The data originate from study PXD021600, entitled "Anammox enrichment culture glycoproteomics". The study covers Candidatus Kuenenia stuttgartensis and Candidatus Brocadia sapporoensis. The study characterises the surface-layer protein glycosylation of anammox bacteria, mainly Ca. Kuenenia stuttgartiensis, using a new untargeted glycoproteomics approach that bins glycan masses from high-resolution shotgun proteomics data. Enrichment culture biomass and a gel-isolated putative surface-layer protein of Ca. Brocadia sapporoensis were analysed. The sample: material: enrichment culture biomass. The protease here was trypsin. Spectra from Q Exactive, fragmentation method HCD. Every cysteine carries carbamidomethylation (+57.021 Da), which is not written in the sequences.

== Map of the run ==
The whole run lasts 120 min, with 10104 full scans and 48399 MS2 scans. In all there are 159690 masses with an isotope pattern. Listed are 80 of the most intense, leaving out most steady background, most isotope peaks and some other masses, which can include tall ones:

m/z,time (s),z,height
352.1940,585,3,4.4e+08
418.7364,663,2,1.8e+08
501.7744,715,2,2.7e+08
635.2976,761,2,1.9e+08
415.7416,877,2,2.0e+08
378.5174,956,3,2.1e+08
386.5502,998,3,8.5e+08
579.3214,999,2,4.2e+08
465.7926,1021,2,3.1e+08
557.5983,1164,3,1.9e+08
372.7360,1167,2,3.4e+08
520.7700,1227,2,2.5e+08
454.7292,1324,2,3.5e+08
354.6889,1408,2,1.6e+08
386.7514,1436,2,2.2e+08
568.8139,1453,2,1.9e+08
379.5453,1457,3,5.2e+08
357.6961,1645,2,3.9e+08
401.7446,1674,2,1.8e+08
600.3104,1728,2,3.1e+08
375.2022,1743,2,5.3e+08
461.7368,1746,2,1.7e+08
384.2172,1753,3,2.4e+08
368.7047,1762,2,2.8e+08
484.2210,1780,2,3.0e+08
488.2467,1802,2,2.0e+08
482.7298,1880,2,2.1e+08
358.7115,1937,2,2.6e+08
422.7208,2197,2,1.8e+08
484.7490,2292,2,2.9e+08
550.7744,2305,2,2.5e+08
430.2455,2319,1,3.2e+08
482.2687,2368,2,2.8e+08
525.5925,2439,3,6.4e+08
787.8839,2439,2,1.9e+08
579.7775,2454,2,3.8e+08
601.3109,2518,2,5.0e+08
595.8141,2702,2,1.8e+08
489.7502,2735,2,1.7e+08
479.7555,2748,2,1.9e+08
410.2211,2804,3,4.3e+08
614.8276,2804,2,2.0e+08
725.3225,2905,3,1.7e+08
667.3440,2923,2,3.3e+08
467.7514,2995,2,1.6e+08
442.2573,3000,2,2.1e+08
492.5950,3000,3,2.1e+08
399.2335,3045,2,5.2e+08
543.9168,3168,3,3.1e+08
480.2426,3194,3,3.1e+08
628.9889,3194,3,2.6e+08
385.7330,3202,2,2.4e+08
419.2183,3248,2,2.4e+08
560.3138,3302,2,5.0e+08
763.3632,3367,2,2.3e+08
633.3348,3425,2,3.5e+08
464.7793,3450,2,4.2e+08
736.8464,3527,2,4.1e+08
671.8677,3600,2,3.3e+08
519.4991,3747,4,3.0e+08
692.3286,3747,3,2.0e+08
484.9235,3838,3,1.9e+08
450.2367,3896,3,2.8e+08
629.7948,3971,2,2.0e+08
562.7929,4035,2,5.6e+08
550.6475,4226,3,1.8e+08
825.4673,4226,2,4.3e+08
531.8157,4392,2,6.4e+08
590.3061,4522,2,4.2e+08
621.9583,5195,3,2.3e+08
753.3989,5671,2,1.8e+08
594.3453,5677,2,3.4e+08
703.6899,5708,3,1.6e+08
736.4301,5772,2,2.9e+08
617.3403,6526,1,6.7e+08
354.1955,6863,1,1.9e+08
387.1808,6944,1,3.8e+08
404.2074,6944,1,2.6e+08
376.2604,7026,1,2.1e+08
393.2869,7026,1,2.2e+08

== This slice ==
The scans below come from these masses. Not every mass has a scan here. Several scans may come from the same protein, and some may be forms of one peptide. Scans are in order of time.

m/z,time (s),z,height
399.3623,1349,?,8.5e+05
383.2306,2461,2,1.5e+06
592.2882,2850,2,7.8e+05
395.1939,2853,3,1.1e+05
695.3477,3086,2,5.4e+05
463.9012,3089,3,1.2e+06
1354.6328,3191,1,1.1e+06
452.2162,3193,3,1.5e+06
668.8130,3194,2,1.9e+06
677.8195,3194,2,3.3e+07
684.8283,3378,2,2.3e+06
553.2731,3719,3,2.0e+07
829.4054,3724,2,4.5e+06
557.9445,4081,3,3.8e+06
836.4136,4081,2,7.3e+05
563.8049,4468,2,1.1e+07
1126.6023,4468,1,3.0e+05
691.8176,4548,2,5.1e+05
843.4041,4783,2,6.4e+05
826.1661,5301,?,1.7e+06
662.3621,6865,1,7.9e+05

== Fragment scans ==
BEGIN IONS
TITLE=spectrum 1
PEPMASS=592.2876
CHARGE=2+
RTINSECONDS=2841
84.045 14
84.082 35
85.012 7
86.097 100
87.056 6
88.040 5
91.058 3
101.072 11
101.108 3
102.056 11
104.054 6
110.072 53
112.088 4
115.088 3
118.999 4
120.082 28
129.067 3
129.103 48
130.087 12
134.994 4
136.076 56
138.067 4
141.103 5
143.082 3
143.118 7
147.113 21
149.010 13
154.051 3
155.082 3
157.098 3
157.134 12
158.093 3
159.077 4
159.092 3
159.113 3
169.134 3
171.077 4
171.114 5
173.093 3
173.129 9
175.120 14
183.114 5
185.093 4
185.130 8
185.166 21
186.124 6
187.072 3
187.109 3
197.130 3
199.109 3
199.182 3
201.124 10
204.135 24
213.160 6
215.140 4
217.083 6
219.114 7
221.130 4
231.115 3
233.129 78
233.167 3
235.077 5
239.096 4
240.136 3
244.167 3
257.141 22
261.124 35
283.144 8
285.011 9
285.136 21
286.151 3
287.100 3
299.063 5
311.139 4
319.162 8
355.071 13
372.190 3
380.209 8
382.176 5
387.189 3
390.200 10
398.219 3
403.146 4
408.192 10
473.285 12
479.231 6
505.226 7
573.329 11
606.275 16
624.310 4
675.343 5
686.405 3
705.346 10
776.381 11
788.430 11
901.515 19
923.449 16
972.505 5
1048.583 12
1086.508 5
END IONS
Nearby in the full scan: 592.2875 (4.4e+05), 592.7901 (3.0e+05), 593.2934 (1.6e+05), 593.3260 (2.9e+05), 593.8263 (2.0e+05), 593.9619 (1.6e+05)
Top hit: PYFAVTDADGK (0.99)
Source protein: Rhamnogalacturonan lyase domain-containing protein (kustd1713, Q1PZE4, Kuenenia stuttgartiensis)
Ion assignments:
233.129  a2
136.076  immonium Y
129.103  y1-18
261.124  b2
84.082  immonium K-17
120.082  immonium F
204.135  y2
147.113  y1
923.449  y9
606.275  y6
130.087  y1-17
776.381  y8
390.200  y4
408.192  b3
705.346  y7
319.162  y3
505.226  y5
479.231  b4
186.124  y2-18
1086.508  y10
382.176  int YFA
88.040  immonium D
403.146  int TDAD
187.109  y2-17
372.190  y4-18
387.189  int AVTD
101.108  immonium K

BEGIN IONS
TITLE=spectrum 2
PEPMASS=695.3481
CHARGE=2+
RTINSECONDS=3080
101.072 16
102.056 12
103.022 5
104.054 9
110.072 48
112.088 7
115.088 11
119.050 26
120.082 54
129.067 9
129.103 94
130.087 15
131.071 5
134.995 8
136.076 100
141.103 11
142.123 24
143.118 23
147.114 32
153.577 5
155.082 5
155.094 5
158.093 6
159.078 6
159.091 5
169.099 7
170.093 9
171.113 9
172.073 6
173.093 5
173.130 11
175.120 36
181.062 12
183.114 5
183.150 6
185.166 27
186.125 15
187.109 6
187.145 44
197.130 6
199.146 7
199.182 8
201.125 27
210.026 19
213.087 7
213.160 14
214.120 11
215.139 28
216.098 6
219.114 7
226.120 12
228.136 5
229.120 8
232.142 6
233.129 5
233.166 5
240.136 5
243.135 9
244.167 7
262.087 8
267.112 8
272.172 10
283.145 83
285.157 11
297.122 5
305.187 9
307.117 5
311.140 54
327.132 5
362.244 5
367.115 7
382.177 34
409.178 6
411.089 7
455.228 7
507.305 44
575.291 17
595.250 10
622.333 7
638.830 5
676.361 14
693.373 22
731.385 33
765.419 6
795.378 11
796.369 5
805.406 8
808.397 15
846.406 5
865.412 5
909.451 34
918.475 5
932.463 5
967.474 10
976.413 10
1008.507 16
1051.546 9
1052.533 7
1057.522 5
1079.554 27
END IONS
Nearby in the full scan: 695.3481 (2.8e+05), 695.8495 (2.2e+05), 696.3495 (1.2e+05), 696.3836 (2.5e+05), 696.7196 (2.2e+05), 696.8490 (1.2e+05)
Top hit: YFAVTDADGKFR (0.99)
Source protein: Rhamnogalacturonan lyase domain-containing protein (kustd1713, Q1PZE4, Kuenenia stuttgartiensis)
Ion assignments:
136.076  immonium Y
283.145  a2
311.140  b2
120.082  immonium F
507.305  y4
175.120  y1
382.177  b3
909.451  y8
1079.554  y10
693.373  y6
1008.507  y9
808.397  y7
112.088  immonium R-17
622.333  y5
455.228  y8^2
158.093  y1-17

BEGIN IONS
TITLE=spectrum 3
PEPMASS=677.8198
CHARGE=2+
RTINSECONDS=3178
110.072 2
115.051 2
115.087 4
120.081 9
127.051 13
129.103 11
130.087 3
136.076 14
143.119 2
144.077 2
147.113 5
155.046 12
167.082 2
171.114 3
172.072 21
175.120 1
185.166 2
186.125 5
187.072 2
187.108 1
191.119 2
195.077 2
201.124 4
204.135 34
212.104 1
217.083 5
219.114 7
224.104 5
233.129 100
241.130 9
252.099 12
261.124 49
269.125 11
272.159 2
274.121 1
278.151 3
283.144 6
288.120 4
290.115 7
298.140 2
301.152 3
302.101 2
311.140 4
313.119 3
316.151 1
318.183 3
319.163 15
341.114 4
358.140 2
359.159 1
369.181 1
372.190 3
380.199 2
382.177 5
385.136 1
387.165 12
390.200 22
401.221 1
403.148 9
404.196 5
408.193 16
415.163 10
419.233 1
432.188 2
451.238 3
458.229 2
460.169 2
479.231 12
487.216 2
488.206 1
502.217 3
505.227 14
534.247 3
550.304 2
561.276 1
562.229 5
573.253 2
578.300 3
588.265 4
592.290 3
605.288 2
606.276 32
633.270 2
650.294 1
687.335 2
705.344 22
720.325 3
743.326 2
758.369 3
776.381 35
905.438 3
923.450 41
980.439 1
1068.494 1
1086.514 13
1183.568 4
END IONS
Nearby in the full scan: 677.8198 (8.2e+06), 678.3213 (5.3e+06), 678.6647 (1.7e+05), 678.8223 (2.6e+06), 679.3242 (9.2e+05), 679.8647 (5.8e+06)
Compared with scan 1, this peptide measures about 171.06 Da heavier. The peaks in common include scan 1's y3, y4, y5, y6, y7, y8, y9 and y10. Moved by the same mass: scan 1's b2 to 432.188 (b4 here), b4 to 650.294 (b6 here).
Top hit: GNPYFAVTDADGK (0.99)
Source protein: Rhamnogalacturonan lyase domain-containing protein (kustd1713, Q1PZE4, Kuenenia stuttgartiensis)
Ion assignments:
233.129  int PY-28
261.124  int PY
923.450  y9
776.381  y8
204.135  y2
606.276  y6
705.344  y7
390.200  y4
172.072  b2
408.193  int PYF
319.163  y3
505.227  y5
136.076  immonium Y
1086.514  y10
252.099  b3-17
155.046  b2-17
479.231  int PYFA
269.125  b3
129.103  y1-18
415.163  b4-17
403.148  int TDAD
120.081  immonium F
241.130  a3
219.114  int FA
283.144  int YF-28
562.229  b5-17
382.177  int YFA
186.125  y2-18
147.113  y1
217.083  int TD
404.196  a4
588.265  y6-18
1183.568  y11
201.124  int VT
288.120  int TDA
311.140  int YF
171.114  int AV
372.190  y4-18
758.369  y8-18
578.300  int PYFAV
318.183  int FAV
905.438  y9-18
130.087  y1-17
301.152  y3-18
592.290  y11^2
191.119  int FA-28
144.077  a2
687.335  y7-18
487.216  y5-18
432.188  b4
143.119  int AV-28
633.270  b6-17
187.072  int DA
272.159  int AVT
298.140  int VTD-18
302.101  int DAD
316.151  int VTD
419.233  int FAVT
488.206  y5-17
1068.494  y10-18
212.104  int NP
187.108  y2-17
650.294  b6

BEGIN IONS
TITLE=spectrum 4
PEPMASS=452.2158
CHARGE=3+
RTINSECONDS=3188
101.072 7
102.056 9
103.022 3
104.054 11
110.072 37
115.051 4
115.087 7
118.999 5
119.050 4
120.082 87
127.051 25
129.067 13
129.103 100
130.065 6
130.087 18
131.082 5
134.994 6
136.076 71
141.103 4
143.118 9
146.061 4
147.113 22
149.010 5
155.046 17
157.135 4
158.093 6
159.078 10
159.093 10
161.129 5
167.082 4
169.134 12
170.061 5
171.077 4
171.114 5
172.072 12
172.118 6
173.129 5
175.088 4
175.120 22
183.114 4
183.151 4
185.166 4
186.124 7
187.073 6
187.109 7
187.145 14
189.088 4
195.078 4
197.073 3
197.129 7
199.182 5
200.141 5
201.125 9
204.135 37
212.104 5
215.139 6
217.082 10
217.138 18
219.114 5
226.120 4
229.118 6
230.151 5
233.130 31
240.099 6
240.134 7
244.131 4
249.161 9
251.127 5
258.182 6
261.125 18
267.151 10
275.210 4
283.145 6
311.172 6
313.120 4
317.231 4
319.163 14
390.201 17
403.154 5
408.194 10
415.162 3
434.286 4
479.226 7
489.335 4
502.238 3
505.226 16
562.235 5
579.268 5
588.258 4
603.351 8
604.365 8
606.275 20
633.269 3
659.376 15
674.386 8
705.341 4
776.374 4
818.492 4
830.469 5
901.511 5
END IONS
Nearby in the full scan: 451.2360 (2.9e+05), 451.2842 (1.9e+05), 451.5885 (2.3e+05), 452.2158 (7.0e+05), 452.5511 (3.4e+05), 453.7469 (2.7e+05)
Same neutral mass as scan 3, in a different charge state and at about the same time. Recurring here: that scan's y1, y2, y3, y4, y5, y6, y7 and y8.
Top hit: GNPYFAVTDADGK (0.99)
Source protein: Rhamnogalacturonan lyase domain-containing protein (kustd1713, Q1PZE4, Kuenenia stuttgartiensis)
Ion assignments:
129.103  y1-18
120.082  immonium F
136.076  immonium Y
204.135  y2
147.113  y1
606.275  y6
130.087  y1-17
390.201  y4
155.046  b2-17
505.226  y5
319.163  y3
172.072  b2
408.194  int PYF
186.124  y2-18
187.109  y2-17
562.235  b5-17
776.374  y8
588.258  y6-18
705.341  y7
633.269  b6-17
415.162  b4-17

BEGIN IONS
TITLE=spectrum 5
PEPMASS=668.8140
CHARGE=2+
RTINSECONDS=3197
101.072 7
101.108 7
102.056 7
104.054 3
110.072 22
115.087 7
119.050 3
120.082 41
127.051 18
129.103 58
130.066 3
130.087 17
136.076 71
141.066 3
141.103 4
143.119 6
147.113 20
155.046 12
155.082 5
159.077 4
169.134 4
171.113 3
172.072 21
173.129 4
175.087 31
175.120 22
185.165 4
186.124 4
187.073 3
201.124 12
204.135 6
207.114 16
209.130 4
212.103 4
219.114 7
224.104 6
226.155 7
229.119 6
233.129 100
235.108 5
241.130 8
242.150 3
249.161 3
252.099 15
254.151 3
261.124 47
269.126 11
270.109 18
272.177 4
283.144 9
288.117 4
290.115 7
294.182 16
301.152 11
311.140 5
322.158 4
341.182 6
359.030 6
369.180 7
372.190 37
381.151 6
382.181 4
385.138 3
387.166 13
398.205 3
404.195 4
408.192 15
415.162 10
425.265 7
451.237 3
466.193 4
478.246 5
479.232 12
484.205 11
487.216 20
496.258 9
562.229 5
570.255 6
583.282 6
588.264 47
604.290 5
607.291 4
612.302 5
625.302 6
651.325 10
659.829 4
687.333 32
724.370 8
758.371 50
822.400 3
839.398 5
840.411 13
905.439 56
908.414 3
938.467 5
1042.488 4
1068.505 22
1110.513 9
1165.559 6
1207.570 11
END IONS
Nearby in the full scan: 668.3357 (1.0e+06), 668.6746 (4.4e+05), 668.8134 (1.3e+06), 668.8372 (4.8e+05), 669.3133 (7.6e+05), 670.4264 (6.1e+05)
Compared with scan 3, this peptide measures about 18.01 Da lighter. Shared peaks include scan 3's b2, b3, y1 and y2. Shifted by that mass: that scan's y3 to 301.152, y4 to 372.190, y5 to 487.216, y6 to 588.264, y7 to 687.333.
Top hit: GNPYFAVTDAD(-18.01)GK (0.90)
Source protein: Rhamnogalacturonan lyase domain-containing protein (kustd1713, Q1PZE4, Kuenenia stuttgartiensis)
Ion assignments:
233.129  int PY-28
136.076  immonium Y
129.103  y1-18
905.439  y9
758.371  y8
588.264  y6
261.124  int PY
120.082  immonium F
372.190  y4
687.333  y7
1068.505  y10
172.072  b2
147.113  y1
487.216  y5
130.087  y1-17
252.099  b3-17
408.192  int PYF
479.232  int PYFA
155.046  b2-17
201.124  int VT
301.152  y3
269.126  b3
415.162  b4-17
283.144  y3-18
241.130  a3
219.114  int FA
101.108  immonium K
583.282  y11^2
204.135  y2
1165.559  y11
143.119  int AV-28
570.255  y6-18
562.229  b5-17
311.140  int YF
173.129  int VT-28
159.077  int DA-28
186.124  y2-18
382.181  int YFA
212.103  int NP
187.073  int DA
171.113  int AV
385.138  int TDAD(-18.01)

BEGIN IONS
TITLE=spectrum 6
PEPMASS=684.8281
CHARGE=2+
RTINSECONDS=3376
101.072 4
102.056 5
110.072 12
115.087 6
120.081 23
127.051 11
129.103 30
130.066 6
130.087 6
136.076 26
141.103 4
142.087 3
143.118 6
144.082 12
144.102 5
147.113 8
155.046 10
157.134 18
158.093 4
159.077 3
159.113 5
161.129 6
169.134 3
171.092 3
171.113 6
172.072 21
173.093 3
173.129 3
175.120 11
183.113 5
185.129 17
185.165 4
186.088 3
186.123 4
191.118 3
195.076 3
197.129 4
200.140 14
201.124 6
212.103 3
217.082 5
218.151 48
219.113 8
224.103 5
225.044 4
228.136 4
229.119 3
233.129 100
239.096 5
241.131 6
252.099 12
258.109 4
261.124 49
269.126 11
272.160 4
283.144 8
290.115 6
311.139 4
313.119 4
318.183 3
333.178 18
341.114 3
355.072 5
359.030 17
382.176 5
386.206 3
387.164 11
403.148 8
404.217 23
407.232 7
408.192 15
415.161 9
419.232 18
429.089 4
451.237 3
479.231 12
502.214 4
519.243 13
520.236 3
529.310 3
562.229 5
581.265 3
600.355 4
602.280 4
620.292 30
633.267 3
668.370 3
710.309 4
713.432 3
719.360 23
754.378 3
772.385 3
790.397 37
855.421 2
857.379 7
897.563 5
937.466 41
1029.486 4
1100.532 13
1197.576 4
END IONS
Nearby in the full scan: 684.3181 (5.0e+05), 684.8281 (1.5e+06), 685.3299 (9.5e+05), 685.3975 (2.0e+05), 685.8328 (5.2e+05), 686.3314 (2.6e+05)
Top hit: no confident match

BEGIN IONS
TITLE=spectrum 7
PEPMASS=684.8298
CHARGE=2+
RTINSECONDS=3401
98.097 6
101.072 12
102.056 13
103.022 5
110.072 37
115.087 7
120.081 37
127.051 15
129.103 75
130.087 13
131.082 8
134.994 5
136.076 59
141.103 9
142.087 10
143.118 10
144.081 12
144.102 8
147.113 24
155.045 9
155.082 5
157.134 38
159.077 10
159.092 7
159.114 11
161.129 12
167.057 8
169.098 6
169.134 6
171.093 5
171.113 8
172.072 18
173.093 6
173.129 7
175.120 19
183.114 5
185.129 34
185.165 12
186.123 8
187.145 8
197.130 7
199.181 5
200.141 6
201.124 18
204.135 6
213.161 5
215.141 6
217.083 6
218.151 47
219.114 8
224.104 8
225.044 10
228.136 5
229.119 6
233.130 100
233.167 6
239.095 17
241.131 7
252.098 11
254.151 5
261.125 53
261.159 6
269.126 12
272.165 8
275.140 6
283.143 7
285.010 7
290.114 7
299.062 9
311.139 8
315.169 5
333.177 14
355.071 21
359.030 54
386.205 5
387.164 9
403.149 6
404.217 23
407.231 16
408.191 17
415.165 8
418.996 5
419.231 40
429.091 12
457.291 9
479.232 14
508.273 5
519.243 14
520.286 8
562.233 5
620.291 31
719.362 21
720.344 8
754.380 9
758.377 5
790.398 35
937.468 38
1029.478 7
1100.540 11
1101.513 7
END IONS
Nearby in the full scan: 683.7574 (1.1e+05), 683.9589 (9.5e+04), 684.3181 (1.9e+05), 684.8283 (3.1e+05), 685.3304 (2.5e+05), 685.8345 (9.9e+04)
Top hit: unassigned

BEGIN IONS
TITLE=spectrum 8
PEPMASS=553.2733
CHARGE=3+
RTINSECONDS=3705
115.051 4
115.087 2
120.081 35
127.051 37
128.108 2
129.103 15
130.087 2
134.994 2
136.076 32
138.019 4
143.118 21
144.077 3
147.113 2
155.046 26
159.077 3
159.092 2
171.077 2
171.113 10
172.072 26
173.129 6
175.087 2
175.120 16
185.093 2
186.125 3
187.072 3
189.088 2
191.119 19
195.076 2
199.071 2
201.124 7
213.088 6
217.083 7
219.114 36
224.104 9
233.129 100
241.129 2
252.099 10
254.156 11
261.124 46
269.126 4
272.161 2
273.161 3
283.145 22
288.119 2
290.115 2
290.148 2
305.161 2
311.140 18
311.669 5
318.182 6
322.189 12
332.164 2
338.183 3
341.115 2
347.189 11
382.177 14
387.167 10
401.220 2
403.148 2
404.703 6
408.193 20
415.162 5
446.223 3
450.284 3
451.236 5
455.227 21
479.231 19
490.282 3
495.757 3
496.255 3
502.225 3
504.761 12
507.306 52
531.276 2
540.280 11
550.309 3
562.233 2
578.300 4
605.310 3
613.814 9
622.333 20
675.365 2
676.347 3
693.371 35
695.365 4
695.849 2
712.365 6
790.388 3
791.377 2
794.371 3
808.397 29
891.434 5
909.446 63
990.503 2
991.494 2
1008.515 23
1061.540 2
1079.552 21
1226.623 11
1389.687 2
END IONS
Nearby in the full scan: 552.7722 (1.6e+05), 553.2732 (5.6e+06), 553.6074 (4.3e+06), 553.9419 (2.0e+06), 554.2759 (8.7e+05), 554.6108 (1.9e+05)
Against scan 2, the neutral mass is about 268.12 Da heavier. Shared peaks include that scan's y4, y5, y6, y7, y8, y8^2, y9 and y10.
Top hit: GNPYFAVTDADGKFR (0.99)
Source protein: Rhamnogalacturonan lyase domain-containing protein (kustd1713, Q1PZE4, Kuenenia stuttgartiensis)
Ion assignments:
233.129  int PY-28
909.446  y8
507.306  y4
261.124  int PY
219.114  int FA
693.371  y6
120.081  immonium F
136.076  immonium Y
808.397  y7
155.046  b2-17
172.072  b2
1008.515  y9
283.145  int YF-28
143.118  int AV-28
1079.552  y10
455.227  y8^2
408.193  int PYF
622.333  y5
191.119  int FA-28
479.231  int PYFA
311.140  int YF
175.120  y1
382.177  int YFA
322.189  y2
504.761  y9^2
254.156  y4^2
1226.623  y11
540.280  y10^2
347.189  y6^2
252.099  b3-17
171.113  int AV
613.814  y11^2
201.124  int VT
217.083  int TD
173.129  int VT-28
404.703  y7^2
318.182  int FAV
891.434  y8-18
415.162  b4-17
311.669  y5^2
269.126  b3
578.300  int PYFAV
446.223  y8-18^2
144.077  a2
187.072  int DA
450.284  y3
186.125  int GK
496.255  y9-18^2 M+1
490.282  y4-17
338.183  y6-18^2
495.757  y9-18^2
790.388  y7-18
159.077  int DA-28
676.347  y6-17
605.310  y5-17
272.161  int AVT
531.276  y10-18^2
189.088  int TD-28
288.119  int TDA
791.377  y7-17
403.148  int TDAD
675.365  y6-18
241.129  a3
1389.687  y12
1061.540  y10-18
199.071  int TD-18
990.503  y9-18
991.494  y9-17
562.233  b5-17
305.161  y2-17

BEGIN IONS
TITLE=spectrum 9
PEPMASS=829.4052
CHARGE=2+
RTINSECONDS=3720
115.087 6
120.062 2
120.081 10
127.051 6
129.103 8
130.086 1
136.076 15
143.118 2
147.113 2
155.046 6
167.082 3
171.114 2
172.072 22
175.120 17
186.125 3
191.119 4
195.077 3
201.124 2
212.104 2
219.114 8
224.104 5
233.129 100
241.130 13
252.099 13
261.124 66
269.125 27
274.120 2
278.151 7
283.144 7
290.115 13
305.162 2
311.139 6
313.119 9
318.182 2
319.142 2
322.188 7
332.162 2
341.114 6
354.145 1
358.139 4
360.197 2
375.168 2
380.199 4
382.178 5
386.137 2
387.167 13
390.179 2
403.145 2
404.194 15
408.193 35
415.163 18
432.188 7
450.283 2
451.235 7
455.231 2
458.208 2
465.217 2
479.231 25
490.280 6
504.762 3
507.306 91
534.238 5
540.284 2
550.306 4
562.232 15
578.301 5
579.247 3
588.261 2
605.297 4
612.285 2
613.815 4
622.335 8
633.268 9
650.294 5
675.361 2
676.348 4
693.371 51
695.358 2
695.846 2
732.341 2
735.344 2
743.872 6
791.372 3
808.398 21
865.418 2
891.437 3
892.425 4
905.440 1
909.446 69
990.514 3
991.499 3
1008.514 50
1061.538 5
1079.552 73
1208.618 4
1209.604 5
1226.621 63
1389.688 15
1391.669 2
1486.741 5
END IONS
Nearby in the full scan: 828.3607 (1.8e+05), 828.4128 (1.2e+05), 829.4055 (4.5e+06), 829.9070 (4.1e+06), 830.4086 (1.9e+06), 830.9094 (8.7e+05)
Same neutral mass as scan 8, in a different charge state and at about the same time. Shared peaks include scan 8's y8^2, y9, y9^2, y10, y10^2, y11, y11^2 and y12.
Top hit: GNPYFAVTDADGKFR (0.99)
Source protein: Rhamnogalacturonan lyase domain-containing protein (kustd1713, Q1PZE4, Kuenenia stuttgartiensis)
Ion assignments:
233.129  int PY-28
507.306  y4
1079.552  y10
909.446  y8
261.124  int PY
1226.621  y11
693.371  y6
1008.514  y9
408.193  int PYF
269.125  b3
479.231  int PYFA
172.072  b2
808.398  y7
415.163  b4-17
175.120  y1
1389.688  y12
136.076  immonium Y
562.232  b5-17
404.194  a4
241.130  a3
252.099  b3-17
120.081  immonium F
633.268  b6-17
219.114  int FA
622.335  y5
283.144  int YF-28
432.188  b4
322.188  y2
311.139  int YF
490.280  y4-17
743.872  y13^2
155.046  b2-17
1486.741  y13
578.301  int PYFAV
382.178  int YFA
650.294  b6
1061.538  y10-18
1209.604  y11-17
613.815  y11^2
892.425  y8-17
191.119  int FA-28
1208.618  y11-18
676.348  y6-17
891.437  y8-18
186.125  int GK
791.372  y7-17
504.762  y9^2
201.124  int VT
732.341  b7-17
171.114  int AV
450.283  y3
403.145  int TDAD
540.284  y10^2
455.231  y8^2
305.162  y2-17
375.168  int NPY
143.118  int AV-28
318.182  int FAV
675.361  y6-18
212.104  int NP

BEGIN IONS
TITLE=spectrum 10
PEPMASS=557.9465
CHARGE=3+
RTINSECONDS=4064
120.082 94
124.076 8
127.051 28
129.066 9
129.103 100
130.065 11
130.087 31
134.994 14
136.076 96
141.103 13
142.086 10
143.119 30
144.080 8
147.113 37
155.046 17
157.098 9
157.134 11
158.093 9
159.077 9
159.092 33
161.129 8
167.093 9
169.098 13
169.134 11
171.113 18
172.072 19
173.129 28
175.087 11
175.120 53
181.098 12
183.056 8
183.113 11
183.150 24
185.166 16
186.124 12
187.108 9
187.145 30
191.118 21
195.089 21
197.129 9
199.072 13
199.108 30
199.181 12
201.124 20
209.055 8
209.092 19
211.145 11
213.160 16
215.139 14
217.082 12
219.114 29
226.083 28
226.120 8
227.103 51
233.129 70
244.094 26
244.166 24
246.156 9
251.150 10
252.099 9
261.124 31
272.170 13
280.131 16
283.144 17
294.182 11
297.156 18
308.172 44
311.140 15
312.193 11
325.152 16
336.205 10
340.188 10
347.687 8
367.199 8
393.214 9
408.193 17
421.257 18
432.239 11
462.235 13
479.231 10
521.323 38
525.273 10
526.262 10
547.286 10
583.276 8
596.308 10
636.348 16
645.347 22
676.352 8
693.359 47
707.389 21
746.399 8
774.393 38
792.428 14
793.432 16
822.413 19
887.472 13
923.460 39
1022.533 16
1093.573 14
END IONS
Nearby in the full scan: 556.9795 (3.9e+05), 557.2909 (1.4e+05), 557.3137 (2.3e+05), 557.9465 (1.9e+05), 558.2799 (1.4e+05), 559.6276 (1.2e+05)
Relative to scan 8, the neutral mass is about 14.02 Da heavier. The peaks in common include that scan's b2 and y1. Moved by the same mass: scan 8's y4 to 521.323, y5 to 636.348, y6 to 707.389, y7 to 822.413, y8 to 923.460.
Top hit: GNPYFAVTDADGK(+14.02)FR (0.60) or GNPYFAVTDADGKFR(+14.02) (0.05)
Positional isomers that this scan does not fully resolve.
Source protein: Rhamnogalacturonan lyase domain-containing protein (kustd1713, Q1PZE4, Kuenenia stuttgartiensis), if the peptide is right
Ion assignments, assuming the first:
136.076  immonium Y
120.082  immonium F
175.120  y1
693.359  y12-18^2
923.460  y8
521.323  y4
244.094  int ADG
707.389  y6
822.413  y7
172.072  b2
408.193  int PYF
155.046  b2-17
636.348  y5
1022.533  y9
1093.573  y10
462.235  y8^2
479.231  int PYFA
547.286  y10^2
252.099  b3-17
158.093  y1-17

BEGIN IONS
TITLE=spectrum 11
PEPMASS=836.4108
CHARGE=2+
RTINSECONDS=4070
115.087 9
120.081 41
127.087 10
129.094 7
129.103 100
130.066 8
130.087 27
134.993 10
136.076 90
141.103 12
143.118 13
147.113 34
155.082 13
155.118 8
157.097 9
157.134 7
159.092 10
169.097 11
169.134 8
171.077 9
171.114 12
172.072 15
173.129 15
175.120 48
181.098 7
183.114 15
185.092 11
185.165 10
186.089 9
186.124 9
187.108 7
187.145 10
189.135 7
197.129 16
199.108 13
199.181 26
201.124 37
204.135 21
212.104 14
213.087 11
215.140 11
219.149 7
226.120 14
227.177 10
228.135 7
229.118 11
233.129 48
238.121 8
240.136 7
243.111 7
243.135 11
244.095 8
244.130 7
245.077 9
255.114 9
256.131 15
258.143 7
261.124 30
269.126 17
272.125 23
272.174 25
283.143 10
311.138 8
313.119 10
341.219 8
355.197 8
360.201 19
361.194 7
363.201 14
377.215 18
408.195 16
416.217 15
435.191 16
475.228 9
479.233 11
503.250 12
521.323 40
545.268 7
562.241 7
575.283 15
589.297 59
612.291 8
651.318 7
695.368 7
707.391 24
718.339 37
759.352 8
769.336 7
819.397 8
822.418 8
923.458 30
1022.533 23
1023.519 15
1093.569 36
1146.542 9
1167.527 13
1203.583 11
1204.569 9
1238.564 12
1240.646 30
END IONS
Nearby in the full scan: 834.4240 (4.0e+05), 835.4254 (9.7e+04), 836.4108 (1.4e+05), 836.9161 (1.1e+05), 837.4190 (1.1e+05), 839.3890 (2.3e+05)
Compared with scan 8, this peptide measures about 14.01 Da heavier. Shared peaks include scan 8's b2, b3 and y1. Shifted by that mass: scan 8's y4 to 521.323, y6 to 707.391, y7 to 822.418, y8 to 923.458, y9 to 1022.533.
Top hit: GNPYFAVTDADGK(+14.02)FR (0.75) or GNPYFAVTDADGKFR(+14.02) (0.10)
Positional isomers that this scan does not fully resolve.
Source protein: Rhamnogalacturonan lyase domain-containing protein (kustd1713, Q1PZE4, Kuenenia stuttgartiensis)
Ion assignments, assuming the first:
136.076  immonium Y
175.120  y1
120.081  immonium F
521.323  y4
1093.569  y10
923.458  y8
1240.646  y11
707.391  y6
1022.533  y9
269.126  b3
408.195  int PYF
172.072  b2
479.233  int PYFA
244.095  int ADG
822.418  y7

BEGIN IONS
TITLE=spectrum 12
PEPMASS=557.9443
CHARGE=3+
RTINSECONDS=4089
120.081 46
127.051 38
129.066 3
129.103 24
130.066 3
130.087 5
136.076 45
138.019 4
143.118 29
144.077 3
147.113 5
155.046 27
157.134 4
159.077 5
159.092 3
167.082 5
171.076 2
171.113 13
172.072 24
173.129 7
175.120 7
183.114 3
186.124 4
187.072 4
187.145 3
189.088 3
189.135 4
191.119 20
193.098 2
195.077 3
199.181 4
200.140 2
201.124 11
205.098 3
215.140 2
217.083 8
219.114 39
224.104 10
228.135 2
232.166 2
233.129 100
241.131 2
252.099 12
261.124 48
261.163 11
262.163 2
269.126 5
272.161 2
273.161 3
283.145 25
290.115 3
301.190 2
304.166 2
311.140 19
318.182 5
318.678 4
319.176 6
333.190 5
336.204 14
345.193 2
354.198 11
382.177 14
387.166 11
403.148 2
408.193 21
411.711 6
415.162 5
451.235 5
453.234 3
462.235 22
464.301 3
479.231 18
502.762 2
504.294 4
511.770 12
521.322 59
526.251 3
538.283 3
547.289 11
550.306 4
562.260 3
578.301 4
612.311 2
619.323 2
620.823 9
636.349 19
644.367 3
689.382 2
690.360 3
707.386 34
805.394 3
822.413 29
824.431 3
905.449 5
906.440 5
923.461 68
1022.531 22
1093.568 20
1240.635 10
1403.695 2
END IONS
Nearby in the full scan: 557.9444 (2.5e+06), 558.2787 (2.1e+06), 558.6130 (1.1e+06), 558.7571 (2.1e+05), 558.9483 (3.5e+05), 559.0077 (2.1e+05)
Against scan 8, the neutral mass is about 14.01 Da heavier. Shared peaks include that scan's b2 and b3. Shifted by that mass, divided by the ion's charge: that scan's y1 to 189.135, y2 to 336.204, y3 to 464.301, y4 to 521.322, y4^2 to 261.163.
Top hit: GNPYFAVTDADGKFR(+14.02) (0.85)
Source protein: Rhamnogalacturonan lyase domain-containing protein (kustd1713, Q1PZE4, Kuenenia stuttgartiensis)
Ion assignments:
233.129  int PY-28
923.461  y8
521.322  y4
261.124  int PY
120.081  immonium F
136.076  immonium Y
219.114  int FA
707.386  y6
822.413  y7
143.118  int AV-28
155.046  b2-17
283.145  int YF-28
172.072  b2
1022.531  y9
462.235  y8^2
408.193  int PYF
1093.568  y10
191.119  int FA-28
311.140  int YF
636.349  y5
479.231  int PYFA
336.204  y2
382.177  int YFA
171.113  int AV
252.099  b3-17
511.770  y9^2
354.198  y6^2
261.163  y4^2
547.289  y10^2
201.124  int VT
1240.635  y11
620.823  y11^2
217.083  int TD
173.129  int VT-28
411.711  y7^2
319.176  y2-17
415.162  b4-17
318.182  int FAV
906.440  y8-17
905.449  y8-18
159.077  int DA-28
269.126  b3
504.294  y4-17
578.301  int PYFAV
187.072  int DA
318.678  y5^2
189.135  y1
186.124  int GK
453.234  y8-18^2
690.360  y6-17
189.088  int TD-28
464.301  y3
183.114  int VT-18
805.394  y7-17
144.077  a2
538.283  y10-18^2
272.161  int AVT
619.323  y5-17
502.762  y9-18^2
345.193  y6-18^2
403.148  int TDAD
689.382  y6-18
241.131  a3
1403.695  y12
612.311  y11-17^2

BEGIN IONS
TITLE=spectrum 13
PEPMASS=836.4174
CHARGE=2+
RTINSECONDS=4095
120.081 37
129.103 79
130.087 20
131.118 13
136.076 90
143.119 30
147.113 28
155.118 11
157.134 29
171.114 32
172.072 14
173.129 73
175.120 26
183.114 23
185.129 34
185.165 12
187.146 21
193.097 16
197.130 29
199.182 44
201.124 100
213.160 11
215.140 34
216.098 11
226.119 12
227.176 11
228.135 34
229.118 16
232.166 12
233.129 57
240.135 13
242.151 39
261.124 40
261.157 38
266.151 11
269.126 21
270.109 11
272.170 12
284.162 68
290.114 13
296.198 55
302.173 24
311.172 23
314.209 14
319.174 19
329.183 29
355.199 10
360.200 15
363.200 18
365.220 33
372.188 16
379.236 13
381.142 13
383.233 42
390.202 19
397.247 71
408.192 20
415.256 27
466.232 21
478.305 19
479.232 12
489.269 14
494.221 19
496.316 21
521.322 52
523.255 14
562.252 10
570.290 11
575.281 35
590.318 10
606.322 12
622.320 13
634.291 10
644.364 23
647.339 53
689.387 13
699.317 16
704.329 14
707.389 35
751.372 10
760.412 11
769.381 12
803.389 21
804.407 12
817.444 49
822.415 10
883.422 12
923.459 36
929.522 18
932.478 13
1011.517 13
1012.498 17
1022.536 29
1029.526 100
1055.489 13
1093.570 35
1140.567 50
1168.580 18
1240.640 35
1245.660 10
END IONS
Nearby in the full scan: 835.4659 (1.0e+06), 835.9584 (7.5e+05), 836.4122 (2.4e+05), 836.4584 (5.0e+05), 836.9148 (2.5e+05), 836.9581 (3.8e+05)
The same neutral mass as scan 12, at another charge and at about the same time. A modification may sit on another residue here, which would move the fragments between the two sites. The peaks in common include scan 12's b3, y4, y6, y7, y8, y9, y10 and y11.
Top hit: GNPYFAVTDADGK(+14.02)FR (0.70)
Source protein: Rhamnogalacturonan lyase domain-containing protein (kustd1713, Q1PZE4, Kuenenia stuttgartiensis), if the peptide is right
Ion assignments:
136.076  immonium Y
521.322  y4
120.081  immonium F
923.459  y8
707.389  y6
1093.570  y10
1240.640  y11
1022.536  y9
175.120  y1
269.126  b3
172.072  b2
804.407  y7-18
822.415  y7

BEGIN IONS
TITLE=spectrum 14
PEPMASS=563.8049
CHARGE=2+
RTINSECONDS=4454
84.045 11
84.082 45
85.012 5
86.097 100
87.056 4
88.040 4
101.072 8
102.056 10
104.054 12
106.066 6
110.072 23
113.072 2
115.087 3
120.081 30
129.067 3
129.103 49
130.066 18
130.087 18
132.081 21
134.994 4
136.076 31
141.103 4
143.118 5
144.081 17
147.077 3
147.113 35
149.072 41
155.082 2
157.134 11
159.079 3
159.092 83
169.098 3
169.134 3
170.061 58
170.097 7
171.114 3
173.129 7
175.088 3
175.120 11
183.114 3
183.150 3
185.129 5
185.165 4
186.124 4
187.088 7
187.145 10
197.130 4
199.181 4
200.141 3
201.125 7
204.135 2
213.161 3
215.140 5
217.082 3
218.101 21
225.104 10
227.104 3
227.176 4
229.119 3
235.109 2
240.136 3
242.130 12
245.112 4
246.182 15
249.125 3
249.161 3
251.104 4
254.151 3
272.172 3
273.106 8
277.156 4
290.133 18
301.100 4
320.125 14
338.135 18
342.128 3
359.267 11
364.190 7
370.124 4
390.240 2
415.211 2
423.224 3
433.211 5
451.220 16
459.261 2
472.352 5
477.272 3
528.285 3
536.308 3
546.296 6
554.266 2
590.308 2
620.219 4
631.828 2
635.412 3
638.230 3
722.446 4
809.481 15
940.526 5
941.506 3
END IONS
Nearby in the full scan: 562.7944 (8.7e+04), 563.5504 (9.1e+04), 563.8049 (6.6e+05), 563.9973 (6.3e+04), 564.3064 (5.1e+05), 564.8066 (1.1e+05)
Top hit: WMSSYLLVK (0.99)
Source protein: Rhamnogalacturonan lyase domain-containing protein (kustd1713, Q1PZE4, Kuenenia stuttgartiensis)
Ion assignments:
86.097  immonium L/I
159.092  immonium W
129.103  y1-18
84.082  immonium K-17
147.113  y1
136.076  immonium Y
130.087  y1-17
290.133  a2
338.135  int SSY
451.220  int SSYL
246.182  y2
809.481  y7
320.125  int SSY-18
104.054  immonium M
359.267  y3
364.190  int SYL
472.352  y4
940.526  y8
722.446  y6
477.272  int SYLL
635.412  y5
390.240  int YLL

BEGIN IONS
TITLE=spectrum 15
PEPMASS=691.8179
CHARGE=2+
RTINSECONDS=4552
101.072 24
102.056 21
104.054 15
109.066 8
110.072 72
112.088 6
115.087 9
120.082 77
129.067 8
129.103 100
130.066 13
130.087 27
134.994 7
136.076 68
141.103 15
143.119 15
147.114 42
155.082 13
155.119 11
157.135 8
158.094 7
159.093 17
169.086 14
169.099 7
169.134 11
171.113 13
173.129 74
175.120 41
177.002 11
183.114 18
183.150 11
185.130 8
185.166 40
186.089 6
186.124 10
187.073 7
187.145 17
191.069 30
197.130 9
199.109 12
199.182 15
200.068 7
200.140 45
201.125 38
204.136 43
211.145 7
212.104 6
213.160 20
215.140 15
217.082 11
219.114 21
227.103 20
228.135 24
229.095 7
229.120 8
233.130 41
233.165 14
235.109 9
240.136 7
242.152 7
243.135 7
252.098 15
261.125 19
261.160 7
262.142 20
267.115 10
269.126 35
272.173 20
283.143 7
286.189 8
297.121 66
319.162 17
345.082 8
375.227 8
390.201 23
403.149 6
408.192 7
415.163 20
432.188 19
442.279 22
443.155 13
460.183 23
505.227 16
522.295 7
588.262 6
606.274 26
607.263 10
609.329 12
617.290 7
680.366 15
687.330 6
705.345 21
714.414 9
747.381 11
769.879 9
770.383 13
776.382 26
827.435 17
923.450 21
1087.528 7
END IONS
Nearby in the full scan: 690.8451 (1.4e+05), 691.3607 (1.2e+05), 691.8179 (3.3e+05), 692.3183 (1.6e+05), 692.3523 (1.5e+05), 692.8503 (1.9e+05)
Compared with scan 4, this peptide measures about 28.00 Da heavier. Shared peaks include that scan's y1, y2, y3, y4, y5, y6, y7 and y8. Moved by the same mass: scan 4's b2 to 200.068.
Top hit: (+27.99)-GNPYFAVTDADGK (0.90)
Source protein: Rhamnogalacturonan lyase domain-containing protein (kustd1713, Q1PZE4, Kuenenia stuttgartiensis)
Ion assignments:
129.103  y1-18
120.082  immonium F
136.076  immonium Y
297.121  b3
204.136  y2
147.114  y1
269.126  a3
130.087  y1-17
606.274  y6
776.382  y8
390.201  y4
460.183  b4
923.450  y9
705.345  y7
432.188  a4
319.162  y3
505.227  y5
443.155  b4-17
186.124  y2-18
200.068  b2
408.192  int PYF
588.262  y6-18
403.149  int TDAD
687.330  y7-18

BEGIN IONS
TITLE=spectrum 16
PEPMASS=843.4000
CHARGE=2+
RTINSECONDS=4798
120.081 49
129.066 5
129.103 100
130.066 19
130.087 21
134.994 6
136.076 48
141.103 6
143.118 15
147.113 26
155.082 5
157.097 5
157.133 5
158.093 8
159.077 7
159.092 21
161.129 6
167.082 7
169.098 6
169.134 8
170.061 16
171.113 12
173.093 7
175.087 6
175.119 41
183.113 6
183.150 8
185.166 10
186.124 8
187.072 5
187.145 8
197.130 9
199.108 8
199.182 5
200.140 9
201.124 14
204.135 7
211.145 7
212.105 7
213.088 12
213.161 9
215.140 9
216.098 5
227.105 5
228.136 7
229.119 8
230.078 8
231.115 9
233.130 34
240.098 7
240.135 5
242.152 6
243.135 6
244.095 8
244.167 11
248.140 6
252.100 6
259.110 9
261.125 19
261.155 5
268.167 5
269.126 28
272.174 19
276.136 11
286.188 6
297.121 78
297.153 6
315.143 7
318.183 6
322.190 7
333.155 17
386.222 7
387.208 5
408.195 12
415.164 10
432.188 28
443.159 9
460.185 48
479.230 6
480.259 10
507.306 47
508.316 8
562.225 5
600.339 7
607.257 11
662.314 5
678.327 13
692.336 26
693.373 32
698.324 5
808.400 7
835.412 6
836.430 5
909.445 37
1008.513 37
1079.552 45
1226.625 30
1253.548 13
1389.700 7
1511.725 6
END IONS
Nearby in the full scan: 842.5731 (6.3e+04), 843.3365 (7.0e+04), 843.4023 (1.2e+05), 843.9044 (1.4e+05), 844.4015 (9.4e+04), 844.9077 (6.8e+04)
Against scan 8, this peptide measures about 27.99 Da heavier. Shared peaks include that scan's y4, y6, y7, y8, y9, y10, y11 and y12. Shifted by that mass: that scan's b3 to 297.121.
Top hit: (+27.99)-GNPYFAVTDADGKFR (0.85)
Source protein: Rhamnogalacturonan lyase domain-containing protein (kustd1713, Q1PZE4, Kuenenia stuttgartiensis)
Ion assignments:
297.121  b3
120.081  immonium F
460.185  b4
136.076  immonium Y
507.306  y4
1079.552  y10
175.119  y1
1008.513  y9
909.445  y8
693.373  y6
1226.625  y11
269.126  a3
432.188  a4
408.195  int PYF
607.257  b5
443.159  b4-17
158.093  y1-17
244.095  int ADG
1389.700  y12
808.400  y7
322.190  y2
318.183  int FAV
479.230  int PYFA

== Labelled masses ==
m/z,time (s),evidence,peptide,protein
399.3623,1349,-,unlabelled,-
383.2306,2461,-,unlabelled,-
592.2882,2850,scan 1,PYFAVTDADGK,Rhamnogalacturonan lyase domain-containing protein (Q1PZE4)
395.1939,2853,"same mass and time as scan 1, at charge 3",PYFAVTDADGK,Rhamnogalacturonan lyase domain-containing protein (Q1PZE4)
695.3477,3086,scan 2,YFAVTDADGKFR,Rhamnogalacturonan lyase domain-containing protein (Q1PZE4)
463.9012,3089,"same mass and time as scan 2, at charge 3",YFAVTDADGKFR,Rhamnogalacturonan lyase domain-containing protein (Q1PZE4)
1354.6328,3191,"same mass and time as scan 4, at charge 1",GNPYFAVTDADGK,Rhamnogalacturonan lyase domain-containing protein (Q1PZE4)
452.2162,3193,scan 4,GNPYFAVTDADGK,Rhamnogalacturonan lyase domain-containing protein (Q1PZE4)
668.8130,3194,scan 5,GNPYFAVTDAD(-18.01)GK,Rhamnogalacturonan lyase domain-containing protein (Q1PZE4)
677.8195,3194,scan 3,GNPYFAVTDADGK,Rhamnogalacturonan lyase domain-containing protein (Q1PZE4)
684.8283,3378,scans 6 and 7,unlabelled,-
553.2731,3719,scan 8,GNPYFAVTDADGKFR,Rhamnogalacturonan lyase domain-containing protein (Q1PZE4)
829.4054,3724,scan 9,GNPYFAVTDADGKFR,Rhamnogalacturonan lyase domain-containing protein (Q1PZE4)
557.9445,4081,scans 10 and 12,GNPYFAVTDADGKFR(+14.02),Rhamnogalacturonan lyase domain-containing protein (Q1PZE4)
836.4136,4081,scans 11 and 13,GNPYFAVTDADGK(+14.02)FR (site uncertain),Rhamnogalacturonan lyase domain-containing protein (Q1PZE4)
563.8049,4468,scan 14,WMSSYLLVK,Rhamnogalacturonan lyase domain-containing protein (Q1PZE4)
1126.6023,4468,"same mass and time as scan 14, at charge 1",WMSSYLLVK,Rhamnogalacturonan lyase domain-containing protein (Q1PZE4)
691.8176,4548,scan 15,(+27.99)-GNPYFAVTDADGK,Rhamnogalacturonan lyase domain-containing protein (Q1PZE4)
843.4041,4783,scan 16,(+27.99)-GNPYFAVTDADGKFR,Rhamnogalacturonan lyase domain-containing protein (Q1PZE4)
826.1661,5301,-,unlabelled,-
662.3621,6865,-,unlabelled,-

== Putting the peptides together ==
- Scans 1, 2, 3, 4, 5, 8, 9, 11, 12, 14, 15 and 16: 5 peptides of Rhamnogalacturonan lyase domain-containing protein (kustd1713, Q1PZE4, Kuenenia stuttgartiensis). These scans cover residues 187-210 of its 252 residues. Scans 10 and 13 may belong here too.